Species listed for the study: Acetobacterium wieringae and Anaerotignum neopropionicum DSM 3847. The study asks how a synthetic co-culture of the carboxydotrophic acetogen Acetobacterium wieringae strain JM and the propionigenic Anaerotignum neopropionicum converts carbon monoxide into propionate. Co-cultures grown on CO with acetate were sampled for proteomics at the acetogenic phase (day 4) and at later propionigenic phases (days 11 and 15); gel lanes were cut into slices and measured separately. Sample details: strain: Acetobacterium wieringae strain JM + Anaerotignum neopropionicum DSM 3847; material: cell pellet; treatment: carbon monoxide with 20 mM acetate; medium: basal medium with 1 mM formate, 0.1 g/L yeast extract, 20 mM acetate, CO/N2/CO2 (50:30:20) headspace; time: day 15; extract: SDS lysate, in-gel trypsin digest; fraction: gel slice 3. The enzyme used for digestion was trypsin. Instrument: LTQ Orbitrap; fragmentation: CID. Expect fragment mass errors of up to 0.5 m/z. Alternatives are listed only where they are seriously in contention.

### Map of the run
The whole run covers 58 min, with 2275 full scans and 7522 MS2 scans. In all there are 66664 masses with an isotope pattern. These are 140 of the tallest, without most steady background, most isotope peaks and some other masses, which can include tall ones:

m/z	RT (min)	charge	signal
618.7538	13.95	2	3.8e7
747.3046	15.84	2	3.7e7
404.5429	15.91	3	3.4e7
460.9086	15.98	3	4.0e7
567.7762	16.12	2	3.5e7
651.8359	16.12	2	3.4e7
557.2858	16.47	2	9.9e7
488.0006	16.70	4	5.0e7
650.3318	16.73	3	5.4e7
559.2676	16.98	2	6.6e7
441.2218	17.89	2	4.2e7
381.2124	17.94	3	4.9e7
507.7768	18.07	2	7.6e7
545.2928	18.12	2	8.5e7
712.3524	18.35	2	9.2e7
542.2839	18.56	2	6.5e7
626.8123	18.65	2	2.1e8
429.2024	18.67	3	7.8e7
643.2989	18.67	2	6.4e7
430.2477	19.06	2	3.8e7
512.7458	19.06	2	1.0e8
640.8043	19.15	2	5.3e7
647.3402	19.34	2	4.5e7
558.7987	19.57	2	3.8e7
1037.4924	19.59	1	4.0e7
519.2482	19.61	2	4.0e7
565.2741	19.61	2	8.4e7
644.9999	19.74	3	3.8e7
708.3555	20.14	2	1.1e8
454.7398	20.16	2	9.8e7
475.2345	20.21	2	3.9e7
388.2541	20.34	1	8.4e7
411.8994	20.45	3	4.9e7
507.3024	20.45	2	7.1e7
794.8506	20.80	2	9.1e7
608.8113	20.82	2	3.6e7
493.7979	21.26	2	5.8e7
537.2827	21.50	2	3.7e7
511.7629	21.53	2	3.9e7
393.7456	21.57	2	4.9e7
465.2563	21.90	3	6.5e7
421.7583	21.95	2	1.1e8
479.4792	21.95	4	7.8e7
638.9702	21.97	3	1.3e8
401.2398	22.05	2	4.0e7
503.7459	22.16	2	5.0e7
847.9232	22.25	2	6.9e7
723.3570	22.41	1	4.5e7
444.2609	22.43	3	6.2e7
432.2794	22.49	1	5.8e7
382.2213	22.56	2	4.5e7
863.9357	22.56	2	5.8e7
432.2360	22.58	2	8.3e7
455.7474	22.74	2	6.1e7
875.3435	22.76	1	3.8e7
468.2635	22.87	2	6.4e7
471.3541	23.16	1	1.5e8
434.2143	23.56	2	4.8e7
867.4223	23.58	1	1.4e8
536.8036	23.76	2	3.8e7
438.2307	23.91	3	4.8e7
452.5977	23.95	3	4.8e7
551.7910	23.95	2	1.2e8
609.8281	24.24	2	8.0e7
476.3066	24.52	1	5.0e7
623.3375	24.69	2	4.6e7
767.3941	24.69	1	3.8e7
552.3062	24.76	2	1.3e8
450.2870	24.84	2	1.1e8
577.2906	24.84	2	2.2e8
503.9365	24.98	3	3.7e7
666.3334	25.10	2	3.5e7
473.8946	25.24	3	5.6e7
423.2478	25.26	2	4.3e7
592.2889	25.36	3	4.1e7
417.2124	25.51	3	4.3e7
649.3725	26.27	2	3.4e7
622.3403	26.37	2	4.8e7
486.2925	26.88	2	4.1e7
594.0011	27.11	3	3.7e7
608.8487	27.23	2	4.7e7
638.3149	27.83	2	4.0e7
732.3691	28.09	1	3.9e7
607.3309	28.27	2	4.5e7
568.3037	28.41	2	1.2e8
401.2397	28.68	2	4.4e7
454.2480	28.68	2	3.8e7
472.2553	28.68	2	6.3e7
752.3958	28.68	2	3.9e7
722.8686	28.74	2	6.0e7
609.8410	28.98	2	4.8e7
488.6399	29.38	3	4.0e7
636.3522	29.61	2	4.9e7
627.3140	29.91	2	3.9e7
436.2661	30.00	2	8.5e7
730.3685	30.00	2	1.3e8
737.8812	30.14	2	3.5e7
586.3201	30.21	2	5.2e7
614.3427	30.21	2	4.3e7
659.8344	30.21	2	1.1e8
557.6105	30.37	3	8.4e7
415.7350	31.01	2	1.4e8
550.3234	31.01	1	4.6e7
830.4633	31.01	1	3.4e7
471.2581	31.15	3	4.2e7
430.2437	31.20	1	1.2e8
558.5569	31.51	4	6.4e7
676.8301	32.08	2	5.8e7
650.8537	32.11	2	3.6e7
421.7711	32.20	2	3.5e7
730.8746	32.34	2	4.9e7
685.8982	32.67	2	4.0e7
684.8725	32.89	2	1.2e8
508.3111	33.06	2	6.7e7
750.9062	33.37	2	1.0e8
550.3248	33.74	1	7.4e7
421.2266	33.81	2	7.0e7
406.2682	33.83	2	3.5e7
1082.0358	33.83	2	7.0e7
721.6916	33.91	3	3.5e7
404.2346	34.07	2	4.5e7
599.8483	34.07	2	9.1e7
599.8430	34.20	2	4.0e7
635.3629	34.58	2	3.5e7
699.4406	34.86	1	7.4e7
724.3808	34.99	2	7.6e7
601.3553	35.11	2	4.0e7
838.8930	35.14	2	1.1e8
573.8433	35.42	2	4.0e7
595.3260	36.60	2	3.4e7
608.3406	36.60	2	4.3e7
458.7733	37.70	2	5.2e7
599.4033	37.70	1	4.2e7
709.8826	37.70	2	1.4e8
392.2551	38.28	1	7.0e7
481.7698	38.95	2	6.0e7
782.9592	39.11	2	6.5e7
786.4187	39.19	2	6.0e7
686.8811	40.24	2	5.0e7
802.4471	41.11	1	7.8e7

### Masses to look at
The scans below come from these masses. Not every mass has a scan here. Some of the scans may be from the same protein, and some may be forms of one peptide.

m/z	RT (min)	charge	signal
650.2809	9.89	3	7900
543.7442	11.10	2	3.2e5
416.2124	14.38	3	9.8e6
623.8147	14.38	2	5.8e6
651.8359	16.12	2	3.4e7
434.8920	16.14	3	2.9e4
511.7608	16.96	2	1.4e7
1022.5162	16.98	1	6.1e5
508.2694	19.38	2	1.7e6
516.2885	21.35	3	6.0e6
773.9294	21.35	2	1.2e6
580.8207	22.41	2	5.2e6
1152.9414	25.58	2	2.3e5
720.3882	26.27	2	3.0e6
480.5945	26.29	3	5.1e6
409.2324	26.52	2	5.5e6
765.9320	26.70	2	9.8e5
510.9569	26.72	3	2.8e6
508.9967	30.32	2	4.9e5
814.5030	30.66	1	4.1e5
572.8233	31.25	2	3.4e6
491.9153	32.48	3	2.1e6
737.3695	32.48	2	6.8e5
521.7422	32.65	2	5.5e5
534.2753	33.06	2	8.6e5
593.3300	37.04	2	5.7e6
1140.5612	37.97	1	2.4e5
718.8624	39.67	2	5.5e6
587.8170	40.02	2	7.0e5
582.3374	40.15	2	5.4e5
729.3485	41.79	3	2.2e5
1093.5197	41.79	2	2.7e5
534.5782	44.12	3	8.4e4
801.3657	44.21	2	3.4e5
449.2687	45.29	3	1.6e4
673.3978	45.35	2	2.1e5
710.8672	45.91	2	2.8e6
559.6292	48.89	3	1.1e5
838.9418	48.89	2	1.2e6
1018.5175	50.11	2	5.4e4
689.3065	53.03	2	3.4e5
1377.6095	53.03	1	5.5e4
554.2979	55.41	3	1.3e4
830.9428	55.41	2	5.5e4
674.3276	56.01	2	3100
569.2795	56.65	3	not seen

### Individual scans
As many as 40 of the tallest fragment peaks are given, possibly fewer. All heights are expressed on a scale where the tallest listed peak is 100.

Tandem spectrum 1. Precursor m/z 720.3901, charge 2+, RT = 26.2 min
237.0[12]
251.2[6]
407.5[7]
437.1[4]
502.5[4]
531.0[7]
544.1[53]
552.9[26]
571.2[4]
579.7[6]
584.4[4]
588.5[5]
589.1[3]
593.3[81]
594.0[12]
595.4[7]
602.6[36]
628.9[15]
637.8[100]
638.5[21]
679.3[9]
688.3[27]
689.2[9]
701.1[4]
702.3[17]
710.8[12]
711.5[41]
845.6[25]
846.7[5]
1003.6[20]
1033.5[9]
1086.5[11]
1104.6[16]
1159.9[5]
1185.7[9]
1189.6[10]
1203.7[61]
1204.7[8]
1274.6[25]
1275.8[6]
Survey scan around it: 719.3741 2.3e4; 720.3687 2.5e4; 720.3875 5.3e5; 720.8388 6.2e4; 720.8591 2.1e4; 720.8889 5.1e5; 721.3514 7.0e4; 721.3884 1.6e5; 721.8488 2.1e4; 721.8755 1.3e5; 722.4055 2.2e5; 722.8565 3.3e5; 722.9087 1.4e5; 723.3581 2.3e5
Rank 1: HIRPLLDSATVAM(+15.99)
Posterior probability: 99%
Other contenders: -
Source protein: Carbon monoxide dehydrogenase (FXB42_03310, A0A5D0WWA0, Acetobacterium wieringae)
Ion assignments: 237.0 (y2), 437.1 (y4), 1033.5 (y10), 1189.6 (y11), 251.2 (b2), 845.6 (b7), 1003.6 (b9), 502.5 (b9²⁺), 1104.6 (b10), 552.9 (b10²⁺), 1203.7 (b11), 602.6 (b11²⁺), 1274.6 (b12), 637.8 (b12²⁺), 1086.5 (b10-H2O), 544.1 (b10-H2O²⁺), 1185.7 (b11-H2O), 593.3 (b11-H2O²⁺), 711.5 (p-H2O²⁺), 846.7 (b7 iso1), 1204.7 (b11 iso1), 1275.8 (b12 iso1)

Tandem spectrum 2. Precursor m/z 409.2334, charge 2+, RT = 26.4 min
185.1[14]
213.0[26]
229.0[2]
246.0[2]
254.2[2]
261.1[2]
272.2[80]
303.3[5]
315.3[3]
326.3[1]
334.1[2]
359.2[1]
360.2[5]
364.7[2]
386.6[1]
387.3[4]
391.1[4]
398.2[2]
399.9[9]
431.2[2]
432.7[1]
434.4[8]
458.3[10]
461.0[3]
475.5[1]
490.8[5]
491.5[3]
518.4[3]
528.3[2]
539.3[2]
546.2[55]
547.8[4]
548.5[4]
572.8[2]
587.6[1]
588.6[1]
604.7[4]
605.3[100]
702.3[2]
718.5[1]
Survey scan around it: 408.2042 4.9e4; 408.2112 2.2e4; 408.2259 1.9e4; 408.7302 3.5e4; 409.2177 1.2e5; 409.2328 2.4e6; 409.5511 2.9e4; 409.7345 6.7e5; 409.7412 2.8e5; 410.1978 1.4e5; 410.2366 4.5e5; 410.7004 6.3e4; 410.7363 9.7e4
Rank 1: VLFADPR
Posterior probability: 99%
Other contenders: -
Source protein: Phosphatase (LNN31_05010, A0ABY6HJS0, Acetobacterium wieringae)
Ion assignments: 272.2 (y2), 387.3 (y3), 458.3 (y4), 605.3 (y5), 303.3 (y5²⁺), 213.0 (b2), 360.2 (b3), 546.2 (b5), 185.1 (a2), 518.4 (a5), 399.9 (p-H2O²⁺)

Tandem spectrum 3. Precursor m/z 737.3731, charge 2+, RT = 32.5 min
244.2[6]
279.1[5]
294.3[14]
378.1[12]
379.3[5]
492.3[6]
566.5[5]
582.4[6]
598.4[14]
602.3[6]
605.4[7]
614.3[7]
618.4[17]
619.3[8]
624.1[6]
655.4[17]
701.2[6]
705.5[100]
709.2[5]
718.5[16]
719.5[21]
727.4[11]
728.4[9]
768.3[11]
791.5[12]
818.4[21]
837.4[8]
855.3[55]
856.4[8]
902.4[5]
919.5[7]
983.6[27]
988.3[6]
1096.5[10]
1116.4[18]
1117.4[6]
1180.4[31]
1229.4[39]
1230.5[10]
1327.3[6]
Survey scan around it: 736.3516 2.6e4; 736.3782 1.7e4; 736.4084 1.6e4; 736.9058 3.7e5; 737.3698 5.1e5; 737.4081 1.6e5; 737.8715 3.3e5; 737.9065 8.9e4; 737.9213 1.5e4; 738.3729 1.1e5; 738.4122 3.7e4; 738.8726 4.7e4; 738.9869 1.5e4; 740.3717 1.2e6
Rank 1: YDVIKGELM(+15.99)DFK
Posterior probability: 99%
Other contenders: -
Source protein: Deoxyribose-phosphate aldolase (deoC, A0ABY6HBS5, Acetobacterium wieringae)
Ion assignments: 294.3 (y2), 855.3 (y7), 983.6 (y8), 492.3 (y8²⁺), 1096.5 (y9), 598.4 (y10²⁺), 279.1 (b2), 378.1 (b3), 1180.4 (b10), 837.4 (y7-H2O), 602.3 (b5-NH3), 856.4 (y7 iso1)

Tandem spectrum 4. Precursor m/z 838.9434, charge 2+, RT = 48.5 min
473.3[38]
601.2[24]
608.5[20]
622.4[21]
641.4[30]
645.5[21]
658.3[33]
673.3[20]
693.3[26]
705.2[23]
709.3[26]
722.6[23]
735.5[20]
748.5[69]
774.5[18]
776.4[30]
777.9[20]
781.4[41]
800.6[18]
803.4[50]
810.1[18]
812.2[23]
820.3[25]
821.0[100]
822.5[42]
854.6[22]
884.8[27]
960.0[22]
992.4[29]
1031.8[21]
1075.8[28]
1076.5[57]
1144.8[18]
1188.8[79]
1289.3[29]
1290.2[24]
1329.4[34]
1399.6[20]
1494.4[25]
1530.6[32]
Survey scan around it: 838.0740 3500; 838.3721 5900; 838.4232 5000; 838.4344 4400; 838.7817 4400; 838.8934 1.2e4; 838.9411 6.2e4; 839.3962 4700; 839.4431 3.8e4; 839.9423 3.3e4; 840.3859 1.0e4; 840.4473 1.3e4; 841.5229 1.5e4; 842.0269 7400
Rank 1: AGC(+57.02)TVLDLVM(+15.99)NVGALK
Posterior probability: 99%
Other contenders: -
Source protein: Deoxyribose-phosphate aldolase (deoC, A0ABY6HBS5, Acetobacterium wieringae)
Ion assignments: 601.2 (y6), 748.5 (y7), 1075.8 (y10), 1188.8 (y11), 803.4 (y15²⁺), 1076.5 (b10), 1530.6 (b15), 1399.6 (b14-H2O)

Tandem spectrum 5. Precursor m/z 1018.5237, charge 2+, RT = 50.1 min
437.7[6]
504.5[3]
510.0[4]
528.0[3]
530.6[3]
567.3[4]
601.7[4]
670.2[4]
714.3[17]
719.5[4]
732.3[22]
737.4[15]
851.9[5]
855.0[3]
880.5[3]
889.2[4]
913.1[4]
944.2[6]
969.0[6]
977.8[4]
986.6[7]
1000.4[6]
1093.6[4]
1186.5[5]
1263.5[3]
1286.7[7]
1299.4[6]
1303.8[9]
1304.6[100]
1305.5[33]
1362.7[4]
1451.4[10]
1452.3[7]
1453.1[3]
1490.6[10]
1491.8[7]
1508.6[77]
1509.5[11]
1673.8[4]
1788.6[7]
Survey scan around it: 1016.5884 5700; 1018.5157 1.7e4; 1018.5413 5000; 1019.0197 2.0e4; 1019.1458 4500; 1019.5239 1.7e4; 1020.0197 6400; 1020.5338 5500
Rank 1: VLDTVGFPDELIM(+15.99)NLDTK
Posterior probability: 99%
Other contenders: -
Source protein: Phosphatase (LNN31_05010, A0ABY6HJS0, Acetobacterium wieringae)
Ion assignments: 737.4 (y6), 1304.6 (y11), 1451.4 (y12), 1508.6 (y13), 855.0 (y15²⁺), 969.0 (y17²⁺), 528.0 (b5), 732.3 (b7), 944.2 (b9), 1186.5 (b11), 1299.4 (b12), 1673.8 (b15), 1788.6 (b16), 1286.7 (y11-H2O), 1490.6 (y13-H2O), 510.0 (b5-H2O), 567.3 (b6-H2O), 714.3 (b7-H2O), 1305.5 (y11 iso1), 1452.3 (y12 iso1), 1491.8 (y13-H2O iso1), 1509.5 (y13 iso1)

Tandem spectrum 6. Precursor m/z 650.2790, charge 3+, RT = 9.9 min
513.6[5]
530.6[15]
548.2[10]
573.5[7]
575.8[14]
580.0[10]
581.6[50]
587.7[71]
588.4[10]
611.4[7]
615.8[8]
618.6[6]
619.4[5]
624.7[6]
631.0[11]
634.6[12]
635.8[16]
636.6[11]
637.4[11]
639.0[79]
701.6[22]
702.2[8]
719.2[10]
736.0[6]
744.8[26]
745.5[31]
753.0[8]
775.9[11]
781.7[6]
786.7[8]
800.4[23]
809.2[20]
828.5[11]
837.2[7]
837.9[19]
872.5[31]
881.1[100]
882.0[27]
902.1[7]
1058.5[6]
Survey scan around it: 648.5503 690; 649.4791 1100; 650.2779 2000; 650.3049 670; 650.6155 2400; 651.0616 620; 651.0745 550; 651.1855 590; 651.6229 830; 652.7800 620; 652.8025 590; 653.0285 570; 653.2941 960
Rank 1: GMSGQSENPSTSQTSGHEK
Posterior probability: 99%
Other contenders: -
Source protein: Flagellar hook-length control protein-like C-terminal domain-containing protein (FXB42_08585, A0A5D0WNG5, Acetobacterium wieringae)
Ion assignments: 580.0 (y11²⁺), 701.6 (y13²⁺), 744.8 (y14²⁺), 809.2 (y15²⁺), 881.1 (y17²⁺), 587.7 (y17³⁺), 548.2 (b6), 902.1 (b18²⁺), 736.0 (y14-H2O²⁺), 1058.5 (b11-H2O), 573.5 (b12-H2O²⁺), 828.5 (b17-H2O²⁺ or y16-H2O²⁺)

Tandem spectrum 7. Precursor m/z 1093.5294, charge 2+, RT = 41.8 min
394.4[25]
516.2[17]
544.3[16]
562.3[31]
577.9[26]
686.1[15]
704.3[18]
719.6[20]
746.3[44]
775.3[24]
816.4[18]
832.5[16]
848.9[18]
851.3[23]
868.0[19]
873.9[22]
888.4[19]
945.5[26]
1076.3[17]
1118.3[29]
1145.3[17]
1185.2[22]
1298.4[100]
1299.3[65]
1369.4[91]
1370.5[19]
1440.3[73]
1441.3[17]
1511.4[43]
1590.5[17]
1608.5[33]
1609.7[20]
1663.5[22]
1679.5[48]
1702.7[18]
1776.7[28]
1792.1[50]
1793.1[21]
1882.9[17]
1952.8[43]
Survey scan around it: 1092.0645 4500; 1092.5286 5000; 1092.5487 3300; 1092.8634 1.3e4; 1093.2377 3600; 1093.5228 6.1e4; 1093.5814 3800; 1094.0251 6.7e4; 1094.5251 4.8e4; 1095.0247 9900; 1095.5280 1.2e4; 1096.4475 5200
Rank 1: IGYLDLAAANDAM(+15.99)C(+57.02)IALC(+57.02)SK
Posterior probability: 90%
Other contenders: -
Source protein: Carbon monoxide dehydrogenase (FXB42_03310, A0A5D0WWA0, Acetobacterium wieringae)
Ion assignments: 851.3 (y7), 1298.4 (y11), 1369.4 (y12), 1440.3 (y13), 1511.4 (y14), 562.3 (b5), 746.3 (b7), 888.4 (b9), 1608.5 (b15), 1679.5 (b16), 1952.8 (b18), 544.3 (b5-H2O), 1590.5 (b15-H2O), 1299.3 (y11 iso1), 1370.5 (y12 iso1), 1441.3 (y13 iso1)

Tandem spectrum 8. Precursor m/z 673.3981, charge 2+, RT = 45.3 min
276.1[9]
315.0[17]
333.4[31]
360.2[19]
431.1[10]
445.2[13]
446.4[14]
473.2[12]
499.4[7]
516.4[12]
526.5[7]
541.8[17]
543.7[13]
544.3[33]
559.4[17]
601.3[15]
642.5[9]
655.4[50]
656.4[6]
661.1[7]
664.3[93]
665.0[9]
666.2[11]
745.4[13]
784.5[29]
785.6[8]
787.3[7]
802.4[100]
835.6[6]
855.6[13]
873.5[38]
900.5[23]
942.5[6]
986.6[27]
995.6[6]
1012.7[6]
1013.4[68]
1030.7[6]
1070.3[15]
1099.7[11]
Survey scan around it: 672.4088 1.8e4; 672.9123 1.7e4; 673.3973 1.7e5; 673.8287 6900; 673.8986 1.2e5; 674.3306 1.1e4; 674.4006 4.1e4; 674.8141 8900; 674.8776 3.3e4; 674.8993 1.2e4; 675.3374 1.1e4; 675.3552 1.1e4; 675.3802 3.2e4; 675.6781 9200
Rank 1: VFILAGADLIGTR
Posterior probability: 99%
Other contenders: -
Source protein: Deoxyribose-phosphate aldolase (deoC, A0ABY6HBS5, Acetobacterium wieringae)
Ion assignments: 276.1 (y2), 333.4 (y3), 446.4 (y4), 559.4 (y5), 745.4 (y7), 802.4 (y8), 873.5 (y9), 986.6 (y10), 1099.7 (y11), 360.2 (b3), 473.2 (b4), 544.3 (b5), 601.3 (b6), 787.3 (b8), 900.5 (b9), 1013.4 (b10), 784.5 (y8-H2O), 526.5 (b5-H2O), 995.6 (b10-H2O), 445.2 (a4), 516.4 (a5), 664.3 (p-H2O²⁺), 785.6 (y8-H2O iso1)

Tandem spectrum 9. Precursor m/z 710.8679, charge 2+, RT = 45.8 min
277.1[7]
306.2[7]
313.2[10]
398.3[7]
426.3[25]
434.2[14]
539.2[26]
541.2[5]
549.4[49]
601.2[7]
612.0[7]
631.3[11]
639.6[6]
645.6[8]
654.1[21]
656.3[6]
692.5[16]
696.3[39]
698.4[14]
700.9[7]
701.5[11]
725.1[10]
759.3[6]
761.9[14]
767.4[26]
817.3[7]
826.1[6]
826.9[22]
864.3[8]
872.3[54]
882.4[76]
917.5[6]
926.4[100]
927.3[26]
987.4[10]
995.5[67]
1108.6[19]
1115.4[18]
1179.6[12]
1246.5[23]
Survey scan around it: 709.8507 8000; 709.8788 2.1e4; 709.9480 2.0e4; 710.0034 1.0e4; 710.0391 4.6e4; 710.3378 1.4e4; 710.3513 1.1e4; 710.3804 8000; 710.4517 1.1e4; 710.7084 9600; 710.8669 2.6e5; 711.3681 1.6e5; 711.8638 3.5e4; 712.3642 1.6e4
Rank 1: AAVAIIDAFDQMR
Posterior probability: 99%
Other contenders: -
Source protein: Deoxyribose-phosphate aldolase (deoC, A0ABY6HBS5, Acetobacterium wieringae)
Ion assignments: 306.2 (y2), 434.2 (y3), 549.4 (y4), 696.3 (y5), 767.4 (y6), 882.4 (y7), 995.5 (y8), 1108.6 (y9), 1179.6 (y10), 313.2 (b4), 426.3 (b5), 539.2 (b6), 654.1 (b7), 872.3 (b9), 987.4 (b10), 1115.4 (b11), 1246.5 (b12), 864.3 (y7-H2O), 398.3 (a5)

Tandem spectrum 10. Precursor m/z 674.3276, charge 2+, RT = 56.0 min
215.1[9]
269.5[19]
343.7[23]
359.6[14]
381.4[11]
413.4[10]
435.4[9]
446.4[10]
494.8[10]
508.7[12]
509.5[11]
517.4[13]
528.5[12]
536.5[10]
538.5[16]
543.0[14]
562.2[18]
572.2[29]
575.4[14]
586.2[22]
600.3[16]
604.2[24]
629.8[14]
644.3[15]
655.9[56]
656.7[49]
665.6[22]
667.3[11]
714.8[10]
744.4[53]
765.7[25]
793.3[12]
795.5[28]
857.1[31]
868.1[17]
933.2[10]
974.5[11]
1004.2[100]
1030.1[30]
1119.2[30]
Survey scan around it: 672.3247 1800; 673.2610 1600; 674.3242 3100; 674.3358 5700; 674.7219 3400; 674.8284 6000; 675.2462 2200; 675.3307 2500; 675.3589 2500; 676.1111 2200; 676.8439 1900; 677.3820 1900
Rank 1: GMEPTDLLFDPL
Posterior probability: 95%
Other contenders: -
Source protein: Carbon monoxide dehydrogenase (FXB42_03310, A0A5D0WWA0, Acetobacterium wieringae)
Ion assignments: 343.7 (y3), 604.2 (y5), 933.2 (y8), 1030.1 (y9), 744.4 (b7), 857.1 (b8), 1004.2 (b9), 1119.2 (b10)

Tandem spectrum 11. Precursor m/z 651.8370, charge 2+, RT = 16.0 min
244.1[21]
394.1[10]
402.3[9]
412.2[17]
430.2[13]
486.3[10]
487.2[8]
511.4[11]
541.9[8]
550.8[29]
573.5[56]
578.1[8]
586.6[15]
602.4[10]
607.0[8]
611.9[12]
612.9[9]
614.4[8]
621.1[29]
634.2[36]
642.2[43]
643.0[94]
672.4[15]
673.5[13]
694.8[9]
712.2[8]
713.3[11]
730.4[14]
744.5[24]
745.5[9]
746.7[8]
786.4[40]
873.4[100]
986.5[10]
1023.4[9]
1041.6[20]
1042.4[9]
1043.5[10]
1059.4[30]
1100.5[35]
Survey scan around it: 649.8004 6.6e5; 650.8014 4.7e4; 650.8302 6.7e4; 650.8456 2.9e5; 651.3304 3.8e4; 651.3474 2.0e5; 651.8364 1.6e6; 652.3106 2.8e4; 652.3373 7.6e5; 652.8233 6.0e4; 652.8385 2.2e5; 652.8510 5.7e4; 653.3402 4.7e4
Rank 1: TTGGLSNVSNGAPK
Posterior probability: 99%
Other contenders: -
Source protein: Carbon monoxide dehydrogenase (FXB42_03310, A0A5D0WWA0, Acetobacterium wieringae)
Ion assignments: 244.1 (y2), 486.3 (y5), 573.5 (y6), 672.4 (y7), 786.4 (y8), 394.1 (y8²⁺), 873.4 (y9), 986.5 (y10), 1043.5 (y11), 1100.5 (y12), 550.8 (y12²⁺), 430.2 (b5), 730.4 (b8), 1059.4 (b12), 541.9 (y12-H2O²⁺), 412.2 (b5-H2O), 614.4 (b7-NH3), 712.2 (b8-H2O), 713.3 (b8-NH3), 1041.6 (b12-H2O), 402.3 (a5), 643.0 (p-H2O²⁺), 1042.4 (b12-H2O iso1)

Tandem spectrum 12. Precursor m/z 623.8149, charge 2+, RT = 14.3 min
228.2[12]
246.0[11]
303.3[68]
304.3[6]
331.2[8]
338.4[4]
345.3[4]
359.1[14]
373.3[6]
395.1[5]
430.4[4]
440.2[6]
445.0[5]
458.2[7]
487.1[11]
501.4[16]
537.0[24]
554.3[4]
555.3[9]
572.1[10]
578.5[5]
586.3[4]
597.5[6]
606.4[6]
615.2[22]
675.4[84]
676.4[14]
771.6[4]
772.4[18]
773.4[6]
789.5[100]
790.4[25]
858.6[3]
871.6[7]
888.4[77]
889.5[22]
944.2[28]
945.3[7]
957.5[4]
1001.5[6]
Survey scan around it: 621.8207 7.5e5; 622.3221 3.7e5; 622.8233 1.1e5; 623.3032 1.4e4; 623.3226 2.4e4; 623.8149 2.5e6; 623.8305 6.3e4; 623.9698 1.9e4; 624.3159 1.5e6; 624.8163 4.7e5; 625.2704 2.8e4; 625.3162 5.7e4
Rank 1: SSAIVNPC(+57.02)DKR
Posterior probability: 99%
Other contenders: -
Source protein: Carbon monoxide dehydrogenase (FXB42_03310, A0A5D0WWA0, Acetobacterium wieringae)
Ion assignments: 303.3 (y2), 675.4 (y5), 338.4 (y5²⁺), 789.5 (y6), 395.1 (y6²⁺), 888.4 (y7), 1001.5 (y8), 501.4 (y8²⁺), 246.0 (b3), 359.1 (b4), 458.2 (b5), 572.1 (b6), 944.2 (b9), 772.4 (y6-NH3), 228.2 (b3-H2O), 440.2 (b5-H2O), 554.3 (b6-H2O), 555.3 (b6-NH3), 331.2 (a4), 537.0 (y9²⁺ or b10²⁺), 676.4 (y5 iso1), 773.4 (y6-NH3 iso1), 790.4 (y6 iso1), 889.5 (y7 iso1), 945.3 (b9 iso1)

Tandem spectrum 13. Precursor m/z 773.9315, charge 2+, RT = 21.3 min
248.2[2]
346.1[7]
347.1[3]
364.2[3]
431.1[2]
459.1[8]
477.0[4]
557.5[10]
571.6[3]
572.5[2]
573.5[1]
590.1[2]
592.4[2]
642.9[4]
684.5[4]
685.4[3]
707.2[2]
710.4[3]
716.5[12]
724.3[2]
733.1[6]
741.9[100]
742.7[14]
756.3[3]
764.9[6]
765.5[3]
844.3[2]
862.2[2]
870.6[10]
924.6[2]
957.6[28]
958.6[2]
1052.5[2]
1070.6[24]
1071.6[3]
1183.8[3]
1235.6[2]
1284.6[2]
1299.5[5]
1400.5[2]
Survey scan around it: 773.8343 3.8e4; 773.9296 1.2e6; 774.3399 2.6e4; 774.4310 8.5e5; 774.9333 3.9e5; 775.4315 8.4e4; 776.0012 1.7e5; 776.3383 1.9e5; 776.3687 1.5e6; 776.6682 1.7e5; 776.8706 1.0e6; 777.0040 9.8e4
Rank 1: DM(+15.99)TIISGQKPIVTK
Posterior probability: 99%
Other contenders: -
Source protein: Large ribosomal subunit protein uL5 (rplE, A0A136WCU0, Anaerotignum neopropionicum)
Ion assignments: 248.2 (y2), 557.5 (y5), 870.6 (y8), 957.6 (y9), 1070.6 (y10), 1183.8 (y11), 1284.6 (y12), 642.9 (y12²⁺), 364.2 (b3), 477.0 (b4), 1299.5 (b12), 346.1 (b3-H2O), 459.1 (b4-H2O), 844.3 (b8-H2O), 716.5 (y13²⁺ or b7-H2O), 764.9 (p-H2O²⁺), 958.6 (y9 iso1), 1071.6 (y10 iso1)

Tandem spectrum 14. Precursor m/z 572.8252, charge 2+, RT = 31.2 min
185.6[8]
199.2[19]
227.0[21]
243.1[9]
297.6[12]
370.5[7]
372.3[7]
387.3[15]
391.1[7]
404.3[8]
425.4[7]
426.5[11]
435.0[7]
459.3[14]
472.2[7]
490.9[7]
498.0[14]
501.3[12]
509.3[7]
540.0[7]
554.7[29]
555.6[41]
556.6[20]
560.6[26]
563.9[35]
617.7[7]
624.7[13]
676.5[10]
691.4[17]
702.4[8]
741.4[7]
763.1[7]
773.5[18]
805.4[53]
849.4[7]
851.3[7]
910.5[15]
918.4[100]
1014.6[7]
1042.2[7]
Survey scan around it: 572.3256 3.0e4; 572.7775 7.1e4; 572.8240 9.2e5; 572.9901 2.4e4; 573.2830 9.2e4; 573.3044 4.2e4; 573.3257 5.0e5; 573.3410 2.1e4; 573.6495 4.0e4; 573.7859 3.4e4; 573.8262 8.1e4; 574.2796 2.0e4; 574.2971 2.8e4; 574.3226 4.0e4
Rank 1: IILNMGVGEAK
Posterior probability: 99%
Other contenders: -
Source protein: Large ribosomal subunit protein uL5 (rplE, A0A136WCU0, Anaerotignum neopropionicum)
Ion assignments: 404.3 (y4), 560.6 (y6), 691.4 (y7), 805.4 (y8), 918.4 (y9), 227.0 (b2), 741.4 (b7), 387.3 (y4-NH3), 1014.6 (y10-NH3), 910.5 (b9-NH3), 199.2 (a2), 426.5 (a4), 563.9 (p-H2O²⁺)

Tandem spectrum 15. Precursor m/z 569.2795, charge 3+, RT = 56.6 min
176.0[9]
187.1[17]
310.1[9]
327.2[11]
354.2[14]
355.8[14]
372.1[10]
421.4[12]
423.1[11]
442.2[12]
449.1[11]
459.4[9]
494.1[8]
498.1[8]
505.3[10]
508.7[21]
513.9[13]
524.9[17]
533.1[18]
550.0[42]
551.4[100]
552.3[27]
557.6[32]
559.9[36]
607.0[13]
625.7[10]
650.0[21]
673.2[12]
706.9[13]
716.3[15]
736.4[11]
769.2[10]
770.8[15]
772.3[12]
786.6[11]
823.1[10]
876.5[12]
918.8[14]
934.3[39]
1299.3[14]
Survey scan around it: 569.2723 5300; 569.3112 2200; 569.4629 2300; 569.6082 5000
Rank 1: GMQDQLVDVLEAIQM(+15.99)
Posterior probability: 55%
Other contenders: -
Source protein: Carbon monoxide dehydrogenase (FXB42_03310, A0A5D0WWA0, Acetobacterium wieringae), if the peptide is right
Ion assignments: 607.0 (y5), 934.3 (y8), 559.9 (b5), 673.2 (b6), 772.3 (b7), 494.1 (b9²⁺), 550.0 (b10²⁺), 1299.3 (b12), 650.0 (b12²⁺), 706.9 (b13²⁺), 770.8 (b14²⁺)

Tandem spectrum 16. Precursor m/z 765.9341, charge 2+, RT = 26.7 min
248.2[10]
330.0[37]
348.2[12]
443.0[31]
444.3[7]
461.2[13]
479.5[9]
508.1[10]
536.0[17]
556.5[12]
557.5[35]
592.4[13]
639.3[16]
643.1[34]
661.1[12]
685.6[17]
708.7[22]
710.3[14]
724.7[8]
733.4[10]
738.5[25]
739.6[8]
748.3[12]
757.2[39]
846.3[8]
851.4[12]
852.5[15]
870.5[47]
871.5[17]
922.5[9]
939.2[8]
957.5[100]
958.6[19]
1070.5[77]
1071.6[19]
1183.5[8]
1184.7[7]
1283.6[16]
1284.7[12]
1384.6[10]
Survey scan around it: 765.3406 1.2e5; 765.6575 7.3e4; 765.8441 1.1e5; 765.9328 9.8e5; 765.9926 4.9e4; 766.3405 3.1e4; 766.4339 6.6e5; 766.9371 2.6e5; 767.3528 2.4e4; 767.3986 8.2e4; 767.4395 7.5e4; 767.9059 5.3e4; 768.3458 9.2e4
Relative to scan 13, this peptide measures about 15.99 Da lighter. The peaks in common include that scan's y2, y5, y8, y9, y10, y11 and y12²⁺. Shifted by that mass: scan 13's b3 to 348.2, b4 to 461.2, b12 to 1283.6.
Rank 1: DMTIISGQKPIVTK
Posterior probability: 99%
Other contenders: -
Source protein: Large ribosomal subunit protein uL5 (rplE, A0A136WCU0, Anaerotignum neopropionicum)
Ion assignments: 248.2 (y2), 557.5 (y5), 685.6 (y6), 870.5 (y8), 957.5 (y9), 479.5 (y9²⁺), 1070.5 (y10), 536.0 (y10²⁺), 1183.5 (y11), 592.4 (y11²⁺), 643.1 (y12²⁺), 708.7 (y13²⁺), 348.2 (b3), 461.2 (b4), 661.1 (b6), 846.3 (b8), 1283.6 (b12), 1384.6 (b13), 852.5 (y8-H2O), 330.0 (b3-H2O), 443.0 (b4-H2O), 444.3 (b4-NH3), 757.2 (p-H2O²⁺), 871.5 (y8 iso1), 958.6 (y9 iso1)

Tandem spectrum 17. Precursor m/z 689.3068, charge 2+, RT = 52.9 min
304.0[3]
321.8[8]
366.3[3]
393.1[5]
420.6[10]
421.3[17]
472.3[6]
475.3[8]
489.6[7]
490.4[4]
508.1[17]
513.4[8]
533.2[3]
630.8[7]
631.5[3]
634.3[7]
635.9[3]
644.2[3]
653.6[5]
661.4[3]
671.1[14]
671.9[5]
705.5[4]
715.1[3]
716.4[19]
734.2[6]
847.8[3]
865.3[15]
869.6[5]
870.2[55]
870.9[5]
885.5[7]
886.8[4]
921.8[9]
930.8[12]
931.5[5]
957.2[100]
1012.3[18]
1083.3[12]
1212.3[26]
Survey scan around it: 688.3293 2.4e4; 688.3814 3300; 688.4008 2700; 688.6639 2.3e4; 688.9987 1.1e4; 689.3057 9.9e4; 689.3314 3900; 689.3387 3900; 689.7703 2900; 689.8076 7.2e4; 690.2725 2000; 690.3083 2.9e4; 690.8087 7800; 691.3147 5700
Rank 1: SSFVSPEMFAEF
Posterior probability: 99%
Other contenders: -
Source protein: Uroporphyrinogen decarboxylase (FXB42_06255, A0A5D0WQN5, Acetobacterium wieringae)
Ion assignments: 644.2 (y5), 870.2 (y7), 957.2 (y8), 508.1 (b5), 734.2 (b7), 865.3 (b8), 1012.3 (b9), 1083.3 (b10), 1212.3 (b11), 304.0 (b3-H2O), 393.1 (a4)

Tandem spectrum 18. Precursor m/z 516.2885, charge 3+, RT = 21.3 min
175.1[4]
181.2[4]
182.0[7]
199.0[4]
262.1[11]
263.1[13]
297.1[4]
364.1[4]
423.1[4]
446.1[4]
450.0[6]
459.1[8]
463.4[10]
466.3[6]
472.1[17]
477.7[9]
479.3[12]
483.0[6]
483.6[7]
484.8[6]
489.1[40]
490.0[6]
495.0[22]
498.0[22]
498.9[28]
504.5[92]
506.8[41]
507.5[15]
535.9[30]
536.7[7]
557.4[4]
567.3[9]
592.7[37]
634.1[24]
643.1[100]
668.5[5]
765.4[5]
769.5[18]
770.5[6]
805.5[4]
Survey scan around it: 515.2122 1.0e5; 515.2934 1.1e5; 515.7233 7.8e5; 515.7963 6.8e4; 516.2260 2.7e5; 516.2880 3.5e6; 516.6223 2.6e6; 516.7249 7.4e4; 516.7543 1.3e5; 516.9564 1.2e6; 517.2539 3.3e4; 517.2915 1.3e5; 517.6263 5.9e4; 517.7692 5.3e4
Same neutral mass as scan 13, in a different charge state and at about the same time. Recurring here: scan 13's b3, y5 and y12²⁺.
Rank 1: DM(+15.99)TIISGQKPIVTK
Posterior probability: 90%
Other contenders: -
Source protein: Large ribosomal subunit protein uL5 (rplE, A0A136WCU0, Anaerotignum neopropionicum)
Ion assignments: 557.4 (y5), 479.3 (y9²⁺), 535.9 (y10²⁺), 592.7 (y11²⁺), 643.1 (y12²⁺), 263.1 (b2), 364.1 (b3), 668.5 (y6-NH3), 634.1 (y12-H2O²⁺), 472.1 (y13-H2O³⁺), 459.1 (b4-H2O)

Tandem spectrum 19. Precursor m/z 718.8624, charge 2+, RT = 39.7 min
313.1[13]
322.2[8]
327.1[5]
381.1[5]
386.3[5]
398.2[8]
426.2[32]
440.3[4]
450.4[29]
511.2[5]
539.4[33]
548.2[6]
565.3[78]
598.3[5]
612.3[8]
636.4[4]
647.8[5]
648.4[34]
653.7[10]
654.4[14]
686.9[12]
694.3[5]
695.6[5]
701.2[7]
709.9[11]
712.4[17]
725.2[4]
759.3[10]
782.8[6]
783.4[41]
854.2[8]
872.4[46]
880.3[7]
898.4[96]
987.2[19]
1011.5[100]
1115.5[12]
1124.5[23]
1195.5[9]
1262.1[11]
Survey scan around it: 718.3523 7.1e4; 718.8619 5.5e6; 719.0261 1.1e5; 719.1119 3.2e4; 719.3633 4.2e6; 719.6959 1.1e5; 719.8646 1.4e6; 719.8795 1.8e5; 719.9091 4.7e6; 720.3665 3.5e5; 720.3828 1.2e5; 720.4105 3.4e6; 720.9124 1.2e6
Against scan 9, the neutral mass is about 15.99 Da heavier. The peaks in common include that scan's b4, b5, b6, b7, b9 and b11. Moved by the same mass: scan 9's y2 to 322.2, y3 to 450.4, y4 to 565.3, y5 to 712.4, y6 to 783.4.
Rank 1: AAVAIIDAFDQM(+15.99)R
Posterior probability: 99%
Other contenders: -
Source protein: Deoxyribose-phosphate aldolase (deoC, A0ABY6HBS5, Acetobacterium wieringae)
Ion assignments: 322.2 (y2), 450.4 (y3), 565.3 (y4), 712.4 (y5), 783.4 (y6), 898.4 (y7), 1011.5 (y8), 1124.5 (y9), 1195.5 (y10), 598.3 (y10²⁺), 647.8 (y11²⁺), 313.1 (b4), 426.2 (b5), 539.4 (b6), 654.4 (b7), 725.2 (b8), 872.4 (b9), 1115.5 (b11), 548.2 (y4-NH3), 694.3 (y5-H2O), 880.3 (y7-H2O), 636.4 (b7-H2O), 398.2 (a5), 709.9 (p-H2O²⁺)

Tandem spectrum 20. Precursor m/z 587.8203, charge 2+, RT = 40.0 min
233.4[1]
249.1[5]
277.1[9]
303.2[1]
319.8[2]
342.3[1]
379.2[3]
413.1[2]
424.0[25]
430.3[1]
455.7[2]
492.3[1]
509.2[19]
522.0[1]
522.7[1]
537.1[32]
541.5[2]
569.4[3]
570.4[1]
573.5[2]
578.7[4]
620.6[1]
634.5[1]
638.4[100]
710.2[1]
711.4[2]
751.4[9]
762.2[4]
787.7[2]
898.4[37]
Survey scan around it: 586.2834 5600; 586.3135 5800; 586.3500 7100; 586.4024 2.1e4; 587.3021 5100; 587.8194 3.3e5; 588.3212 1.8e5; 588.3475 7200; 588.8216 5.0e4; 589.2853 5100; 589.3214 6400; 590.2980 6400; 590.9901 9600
Rank 1: LYFIPGASHGL
Posterior probability: 99%
Other contenders: -
Source protein: Uroporphyrinogen decarboxylase (FXB42_06255, A0A5D0WQN5, Acetobacterium wieringae)
Ion assignments: 638.4 (y7), 319.8 (y7²⁺), 751.4 (y8), 898.4 (y9), 277.1 (b2), 424.0 (b3), 537.1 (b4), 762.2 (b7), 249.1 (a2), 509.2 (a4), 578.7 (p-H2O²⁺)

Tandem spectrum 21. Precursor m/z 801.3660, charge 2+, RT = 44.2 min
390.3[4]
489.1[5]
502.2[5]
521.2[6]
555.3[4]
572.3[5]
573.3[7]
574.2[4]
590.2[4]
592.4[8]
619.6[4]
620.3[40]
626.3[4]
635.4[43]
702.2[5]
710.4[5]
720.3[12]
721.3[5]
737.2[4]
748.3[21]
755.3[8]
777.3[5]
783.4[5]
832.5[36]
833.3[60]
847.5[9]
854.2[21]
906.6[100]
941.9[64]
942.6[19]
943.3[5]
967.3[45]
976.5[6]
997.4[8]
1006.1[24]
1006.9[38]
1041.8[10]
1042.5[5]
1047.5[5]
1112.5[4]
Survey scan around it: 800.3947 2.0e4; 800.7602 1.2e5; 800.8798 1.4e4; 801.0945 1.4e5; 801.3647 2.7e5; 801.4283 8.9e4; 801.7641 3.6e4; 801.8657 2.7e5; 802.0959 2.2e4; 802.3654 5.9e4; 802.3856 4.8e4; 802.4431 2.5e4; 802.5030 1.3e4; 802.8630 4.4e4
Rank 1: DFYEAEVIPEMMK
Posterior probability: 90%
Other contenders: -
Source protein: Large ribosomal subunit protein uL5 (rplE, A0A136WCU0, Anaerotignum neopropionicum)
Ion assignments: 635.4 (y5), 748.3 (y6), 847.5 (y7), 976.5 (y8), 1047.5 (y9), 555.3 (b4), 626.3 (b5), 755.3 (b6), 854.2 (b7), 521.2 (y4-NH3), 737.2 (b6-H2O)

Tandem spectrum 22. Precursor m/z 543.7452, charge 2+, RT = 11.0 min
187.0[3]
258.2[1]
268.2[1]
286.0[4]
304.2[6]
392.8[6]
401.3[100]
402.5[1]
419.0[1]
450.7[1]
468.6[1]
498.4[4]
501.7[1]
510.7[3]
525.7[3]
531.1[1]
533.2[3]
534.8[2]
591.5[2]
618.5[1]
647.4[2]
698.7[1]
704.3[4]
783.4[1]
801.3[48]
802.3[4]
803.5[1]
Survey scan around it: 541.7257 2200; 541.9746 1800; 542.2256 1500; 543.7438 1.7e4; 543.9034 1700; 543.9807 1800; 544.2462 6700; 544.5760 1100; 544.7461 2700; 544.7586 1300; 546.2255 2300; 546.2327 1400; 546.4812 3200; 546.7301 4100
Rank 1: EGVPGNNDER
Posterior probability: 99%
Other contenders: -
Source protein: Carbon monoxide dehydrogenase (FXB42_03310, A0A5D0WWA0, Acetobacterium wieringae)
Ion assignments: 304.2 (y2), 533.2 (y4), 704.3 (y6), 801.3 (y7), 401.3 (y7²⁺), 187.0 (b2), 286.0 (b3), 534.8 (p-H2O²⁺), 802.3 (y7 iso1)

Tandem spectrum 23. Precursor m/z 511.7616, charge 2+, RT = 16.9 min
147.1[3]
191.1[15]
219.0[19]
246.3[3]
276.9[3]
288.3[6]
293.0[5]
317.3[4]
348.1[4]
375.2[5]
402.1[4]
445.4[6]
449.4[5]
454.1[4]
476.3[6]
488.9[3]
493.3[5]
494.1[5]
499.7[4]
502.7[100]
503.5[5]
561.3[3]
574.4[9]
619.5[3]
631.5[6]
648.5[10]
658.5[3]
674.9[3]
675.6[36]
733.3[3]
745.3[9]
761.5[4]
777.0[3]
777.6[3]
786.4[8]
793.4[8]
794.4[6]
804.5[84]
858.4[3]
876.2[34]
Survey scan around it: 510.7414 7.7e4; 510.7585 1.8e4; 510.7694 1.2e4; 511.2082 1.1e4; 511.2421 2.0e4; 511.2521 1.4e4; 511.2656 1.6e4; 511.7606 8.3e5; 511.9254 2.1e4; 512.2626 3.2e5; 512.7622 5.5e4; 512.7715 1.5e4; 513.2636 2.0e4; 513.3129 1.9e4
Rank 1: AFETEQAVK
Posterior probability: 99%
Other contenders: -
Source protein: Deoxyribose-phosphate aldolase (deoC, A0ABY6HBS5, Acetobacterium wieringae)
Ion assignments: 147.1 (y1), 246.3 (y2), 317.3 (y3), 445.4 (y4), 574.4 (y5), 675.6 (y6), 804.5 (y7), 476.3 (y8²⁺), 219.0 (b2), 348.1 (b3), 449.4 (b4), 876.2 (b8), 786.4 (y7-H2O), 858.4 (b8-H2O), 191.1 (a2), 502.7 (p-H2O²⁺)

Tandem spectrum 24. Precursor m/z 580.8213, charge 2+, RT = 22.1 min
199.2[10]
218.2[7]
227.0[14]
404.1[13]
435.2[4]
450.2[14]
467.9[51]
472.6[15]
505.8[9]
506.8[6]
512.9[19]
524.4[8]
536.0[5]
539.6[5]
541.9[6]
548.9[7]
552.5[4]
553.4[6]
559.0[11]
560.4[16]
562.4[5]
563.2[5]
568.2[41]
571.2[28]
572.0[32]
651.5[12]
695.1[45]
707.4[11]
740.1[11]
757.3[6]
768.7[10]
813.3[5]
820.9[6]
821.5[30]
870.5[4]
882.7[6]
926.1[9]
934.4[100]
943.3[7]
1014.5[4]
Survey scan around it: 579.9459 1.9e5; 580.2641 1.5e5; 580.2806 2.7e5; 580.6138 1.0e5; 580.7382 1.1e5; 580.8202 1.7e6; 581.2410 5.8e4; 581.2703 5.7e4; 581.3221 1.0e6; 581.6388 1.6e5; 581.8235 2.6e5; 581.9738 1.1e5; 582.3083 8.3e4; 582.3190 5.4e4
Relative to scan 14, the neutral mass is about 15.99 Da heavier. Shared peaks include that scan's b2, y4 and y6. Shifted by that mass: that scan's b7 to 757.3, y7 to 707.4, y8 to 821.5, y9 to 934.4.
Rank 1: IILNM(+15.99)GVGEAK
Posterior probability: 99%
Other contenders: -
Source protein: Large ribosomal subunit protein uL5 (rplE, A0A136WCU0, Anaerotignum neopropionicum)
Ion assignments: 218.2 (y2), 404.1 (y4), 560.4 (y6), 707.4 (y7), 821.5 (y8), 934.4 (y9), 467.9 (y9²⁺), 524.4 (y10²⁺), 227.0 (b2), 757.3 (b7), 1014.5 (b10), 199.2 (a2), 572.0 (p-H2O²⁺)

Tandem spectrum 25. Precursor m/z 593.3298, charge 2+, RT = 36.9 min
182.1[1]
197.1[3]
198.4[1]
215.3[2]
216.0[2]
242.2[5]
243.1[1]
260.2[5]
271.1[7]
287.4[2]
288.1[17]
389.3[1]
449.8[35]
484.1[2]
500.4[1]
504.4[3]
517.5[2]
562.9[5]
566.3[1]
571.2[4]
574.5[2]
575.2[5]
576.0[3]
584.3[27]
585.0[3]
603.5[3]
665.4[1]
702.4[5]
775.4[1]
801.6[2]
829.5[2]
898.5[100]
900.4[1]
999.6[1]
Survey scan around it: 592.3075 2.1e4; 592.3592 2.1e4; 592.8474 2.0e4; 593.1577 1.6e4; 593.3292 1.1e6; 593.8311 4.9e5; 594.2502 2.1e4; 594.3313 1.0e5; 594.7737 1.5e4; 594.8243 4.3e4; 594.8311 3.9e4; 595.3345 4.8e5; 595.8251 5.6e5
Rank 1: WTPVVVDELK
Posterior probability: 99%
Other contenders: -
Source protein: Deoxyribose-phosphate aldolase (deoC, A0ABY6HBS5, Acetobacterium wieringae)
Ion assignments: 504.4 (y4), 603.5 (y5), 702.4 (y6), 801.6 (y7), 898.5 (y8), 449.8 (y8²⁺), 288.1 (b2), 242.2 (y2-H2O), 271.1 (b2-NH3), 584.3 (p-H2O²⁺)

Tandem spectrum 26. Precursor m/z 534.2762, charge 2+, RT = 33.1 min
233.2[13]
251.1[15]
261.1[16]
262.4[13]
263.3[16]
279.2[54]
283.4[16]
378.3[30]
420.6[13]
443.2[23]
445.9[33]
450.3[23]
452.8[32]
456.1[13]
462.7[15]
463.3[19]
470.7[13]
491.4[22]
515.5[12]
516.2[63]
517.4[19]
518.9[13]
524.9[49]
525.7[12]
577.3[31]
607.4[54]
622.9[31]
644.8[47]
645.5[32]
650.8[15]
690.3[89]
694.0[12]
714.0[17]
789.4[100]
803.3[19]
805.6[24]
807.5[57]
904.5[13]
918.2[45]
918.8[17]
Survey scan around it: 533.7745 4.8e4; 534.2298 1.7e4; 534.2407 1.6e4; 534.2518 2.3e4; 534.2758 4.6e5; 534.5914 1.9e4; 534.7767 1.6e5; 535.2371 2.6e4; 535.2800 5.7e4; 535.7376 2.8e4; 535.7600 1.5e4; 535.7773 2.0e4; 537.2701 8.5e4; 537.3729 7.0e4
Relative to scan 3, this peptide measures about 406.19 Da lighter. Recurring here: that scan's b2 and b3. Shifted by that mass: that scan's y8 to 577.3 (y5 here), y9 to 690.3 (y6 here).
Rank 1: YDVIKGELM
Posterior probability: 99%
Other contenders: -
Source protein: Deoxyribose-phosphate aldolase (deoC, A0ABY6HBS5, Acetobacterium wieringae)
Ion assignments: 263.3 (y2), 577.3 (y5), 690.3 (y6), 789.4 (y7), 904.5 (y8), 452.8 (y8²⁺), 279.2 (b2), 378.3 (b3), 491.4 (b4), 805.6 (b7), 261.1 (b2-H2O), 251.1 (a2), 524.9 (p-H2O²⁺)

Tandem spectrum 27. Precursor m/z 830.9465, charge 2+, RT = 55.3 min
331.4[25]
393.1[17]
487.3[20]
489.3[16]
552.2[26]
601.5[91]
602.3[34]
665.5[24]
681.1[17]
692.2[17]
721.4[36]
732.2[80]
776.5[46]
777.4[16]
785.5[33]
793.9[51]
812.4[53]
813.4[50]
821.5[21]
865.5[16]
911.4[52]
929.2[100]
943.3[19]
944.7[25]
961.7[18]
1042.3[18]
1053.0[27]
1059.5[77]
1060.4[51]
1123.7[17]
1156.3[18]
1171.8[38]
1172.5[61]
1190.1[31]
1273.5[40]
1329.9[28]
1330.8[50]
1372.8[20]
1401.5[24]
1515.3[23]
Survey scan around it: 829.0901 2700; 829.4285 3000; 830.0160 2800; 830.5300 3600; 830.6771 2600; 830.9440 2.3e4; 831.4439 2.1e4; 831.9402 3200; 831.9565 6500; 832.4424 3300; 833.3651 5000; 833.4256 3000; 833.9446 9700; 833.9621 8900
Relative to scan 4, this peptide measures about 15.99 Da lighter. Recurring here: scan 4's y6. Moved by the same mass: that scan's y7 to 732.2, y10 to 1059.5, y11 to 1172.5.
Rank 1: AGC(+57.02)TVLDLVMNVGALK
Posterior probability: 99%
Other contenders: -
Source protein: Deoxyribose-phosphate aldolase (deoC, A0ABY6HBS5, Acetobacterium wieringae)
Ion assignments: 331.4 (y3), 487.3 (y5), 601.5 (y6), 732.2 (y7), 944.7 (y9), 1059.5 (y10), 1172.5 (y11), 1372.8 (y13), 489.3 (b5), 929.2 (b9), 1273.5 (b12), 1330.8 (b13), 1401.5 (b14), 812.4 (b8-H2O), 911.4 (b9-H2O), 1156.3 (b11-H2O), 1042.3 (b10-H2O or y10-NH3)

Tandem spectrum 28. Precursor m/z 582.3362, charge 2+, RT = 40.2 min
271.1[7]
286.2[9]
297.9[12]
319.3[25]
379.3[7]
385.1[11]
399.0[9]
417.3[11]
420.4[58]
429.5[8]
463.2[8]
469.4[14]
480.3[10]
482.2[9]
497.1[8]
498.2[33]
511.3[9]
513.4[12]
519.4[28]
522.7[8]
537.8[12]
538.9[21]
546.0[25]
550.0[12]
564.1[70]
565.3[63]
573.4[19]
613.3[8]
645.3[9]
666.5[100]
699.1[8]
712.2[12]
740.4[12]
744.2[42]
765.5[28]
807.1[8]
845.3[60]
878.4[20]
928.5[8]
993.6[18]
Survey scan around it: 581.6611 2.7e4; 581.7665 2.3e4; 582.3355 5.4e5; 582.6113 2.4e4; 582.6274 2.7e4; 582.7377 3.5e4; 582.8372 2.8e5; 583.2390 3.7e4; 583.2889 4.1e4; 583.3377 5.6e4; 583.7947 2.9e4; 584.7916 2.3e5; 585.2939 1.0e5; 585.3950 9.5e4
Rank 1: GLDIVFVTTAK
Posterior probability: 99%
Other contenders: -
Source protein: Large ribosomal subunit protein uL5 (rplE, A0A136WCU0, Anaerotignum neopropionicum)
Ion assignments: 319.3 (y3), 420.4 (y4), 519.4 (y5), 666.5 (y6), 765.5 (y7), 878.4 (y8), 993.6 (y9), 286.2 (b3), 498.2 (b5), 645.3 (b6), 744.2 (b7), 845.3 (b8), 480.3 (b5-H2O), 928.5 (b9-H2O), 573.4 (p-H2O²⁺)

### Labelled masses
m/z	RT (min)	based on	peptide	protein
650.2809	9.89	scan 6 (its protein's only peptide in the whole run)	GMSGQSENPSTSQTSGHEK	Flagellar hook-length control protein-like C-terminal domain-containing protein (A0A5D0WNG5) (rests on one peptide)
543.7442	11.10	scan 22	EGVPGNNDER	Carbon monoxide dehydrogenase (A0A5D0WWA0)
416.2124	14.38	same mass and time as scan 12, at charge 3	SSAIVNPC(+57.02)DKR	Carbon monoxide dehydrogenase (A0A5D0WWA0)
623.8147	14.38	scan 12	SSAIVNPC(+57.02)DKR	Carbon monoxide dehydrogenase (A0A5D0WWA0)
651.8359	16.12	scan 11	TTGGLSNVSNGAPK	Carbon monoxide dehydrogenase (A0A5D0WWA0)
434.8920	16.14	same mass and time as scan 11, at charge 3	TTGGLSNVSNGAPK	Carbon monoxide dehydrogenase (A0A5D0WWA0)
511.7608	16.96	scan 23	AFETEQAVK	deoC
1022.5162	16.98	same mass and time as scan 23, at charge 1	AFETEQAVK	deoC
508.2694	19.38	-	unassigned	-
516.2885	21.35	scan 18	DM(+15.99)TIISGQKPIVTK	rplE
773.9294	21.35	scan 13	DM(+15.99)TIISGQKPIVTK	rplE
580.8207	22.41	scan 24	IILNM(+15.99)GVGEAK	rplE
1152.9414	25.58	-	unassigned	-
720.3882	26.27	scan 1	HIRPLLDSATVAM(+15.99)	Carbon monoxide dehydrogenase (A0A5D0WWA0)
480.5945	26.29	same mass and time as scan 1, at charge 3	HIRPLLDSATVAM(+15.99)	Carbon monoxide dehydrogenase (A0A5D0WWA0)
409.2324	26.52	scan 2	VLFADPR	Phosphatase (A0ABY6HJS0)
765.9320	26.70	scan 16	DMTIISGQKPIVTK	rplE
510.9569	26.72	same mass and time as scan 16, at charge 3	DMTIISGQKPIVTK	rplE
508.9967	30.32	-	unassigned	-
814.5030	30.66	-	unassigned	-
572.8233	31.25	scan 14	IILNMGVGEAK	rplE
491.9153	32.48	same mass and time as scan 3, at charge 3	YDVIKGELM(+15.99)DFK	deoC
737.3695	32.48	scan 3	YDVIKGELM(+15.99)DFK	deoC
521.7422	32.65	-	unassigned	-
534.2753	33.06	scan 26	YDVIKGELM	deoC
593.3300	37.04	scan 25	WTPVVVDELK	deoC
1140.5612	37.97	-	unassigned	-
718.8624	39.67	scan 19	AAVAIIDAFDQM(+15.99)R	deoC
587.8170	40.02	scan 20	LYFIPGASHGL	Uroporphyrinogen decarboxylase (A0A5D0WQN5)
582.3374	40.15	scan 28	GLDIVFVTTAK	rplE
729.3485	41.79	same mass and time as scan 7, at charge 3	IGYLDLAAANDAM(+15.99)C(+57.02)IALC(+57.02)SK	Carbon monoxide dehydrogenase (A0A5D0WWA0)
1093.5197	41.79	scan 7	IGYLDLAAANDAM(+15.99)C(+57.02)IALC(+57.02)SK	Carbon monoxide dehydrogenase (A0A5D0WWA0)
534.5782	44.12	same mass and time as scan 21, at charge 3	DFYEAEVIPEMMK	rplE
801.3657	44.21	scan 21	DFYEAEVIPEMMK	rplE
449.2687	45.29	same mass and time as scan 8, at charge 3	VFILAGADLIGTR	deoC
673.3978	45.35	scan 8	VFILAGADLIGTR	deoC
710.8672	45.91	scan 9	AAVAIIDAFDQMR	deoC
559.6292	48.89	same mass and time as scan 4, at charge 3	AGC(+57.02)TVLDLVM(+15.99)NVGALK	deoC
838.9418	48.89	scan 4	AGC(+57.02)TVLDLVM(+15.99)NVGALK	deoC
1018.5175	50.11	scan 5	VLDTVGFPDELIM(+15.99)NLDTK	Phosphatase (A0ABY6HJS0)
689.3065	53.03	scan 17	SSFVSPEMFAEF	Uroporphyrinogen decarboxylase (A0A5D0WQN5)
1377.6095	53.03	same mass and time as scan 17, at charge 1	SSFVSPEMFAEF	Uroporphyrinogen decarboxylase (A0A5D0WQN5)
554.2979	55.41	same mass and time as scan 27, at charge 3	AGC(+57.02)TVLDLVMNVGALK	deoC
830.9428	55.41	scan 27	AGC(+57.02)TVLDLVMNVGALK	deoC
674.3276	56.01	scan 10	GMEPTDLLFDPL	Carbon monoxide dehydrogenase (A0A5D0WWA0)
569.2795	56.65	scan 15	GMQDQLVDVLEAIQM(+15.99) (uncertain)	Carbon monoxide dehydrogenase (A0A5D0WWA0), if the peptide is right

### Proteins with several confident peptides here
- Scans 1, 7, 10, 11, 12 and 22: 6 peptides of Carbon monoxide dehydrogenase (FXB42_03310, A0A5D0WWA0, Acetobacterium wieringae). These scans cover residues 111-140, 155-166, 194-220 and 227-237 of its 261 residues. Scan 15 may belong here too.
- Scans 2 and 5: 2 peptides of Phosphatase (LNN31_05010, A0ABY6HJS0, Acetobacterium wieringae). These scans cover residues 209-226 and 238-244 of its 255 residues.
- Scans 3, 4, 8, 9, 19, 23, 25, 26 and 27: 7 peptides of Deoxyribose-phosphate aldolase (deoC, A0ABY6HBS5, Acetobacterium wieringae). These scans cover residues 52-61, 84-108, 112-123 and 204-229 of its 239 residues.
- Scans 13, 14, 16, 18, 21, 24 and 28: 4 peptides of Large ribosomal subunit protein uL5 (rplE, A0A136WCU0, Anaerotignum neopropionicum). These scans cover residues 6-18, 34-44, 56-69 and 151-161 of its 179 residues.
- Scans 17 and 20: 2 peptides of Uroporphyrinogen decarboxylase (FXB42_06255, A0A5D0WQN5, Acetobacterium wieringae). These scans cover residues 182-193 and 291-301 of its 325 residues.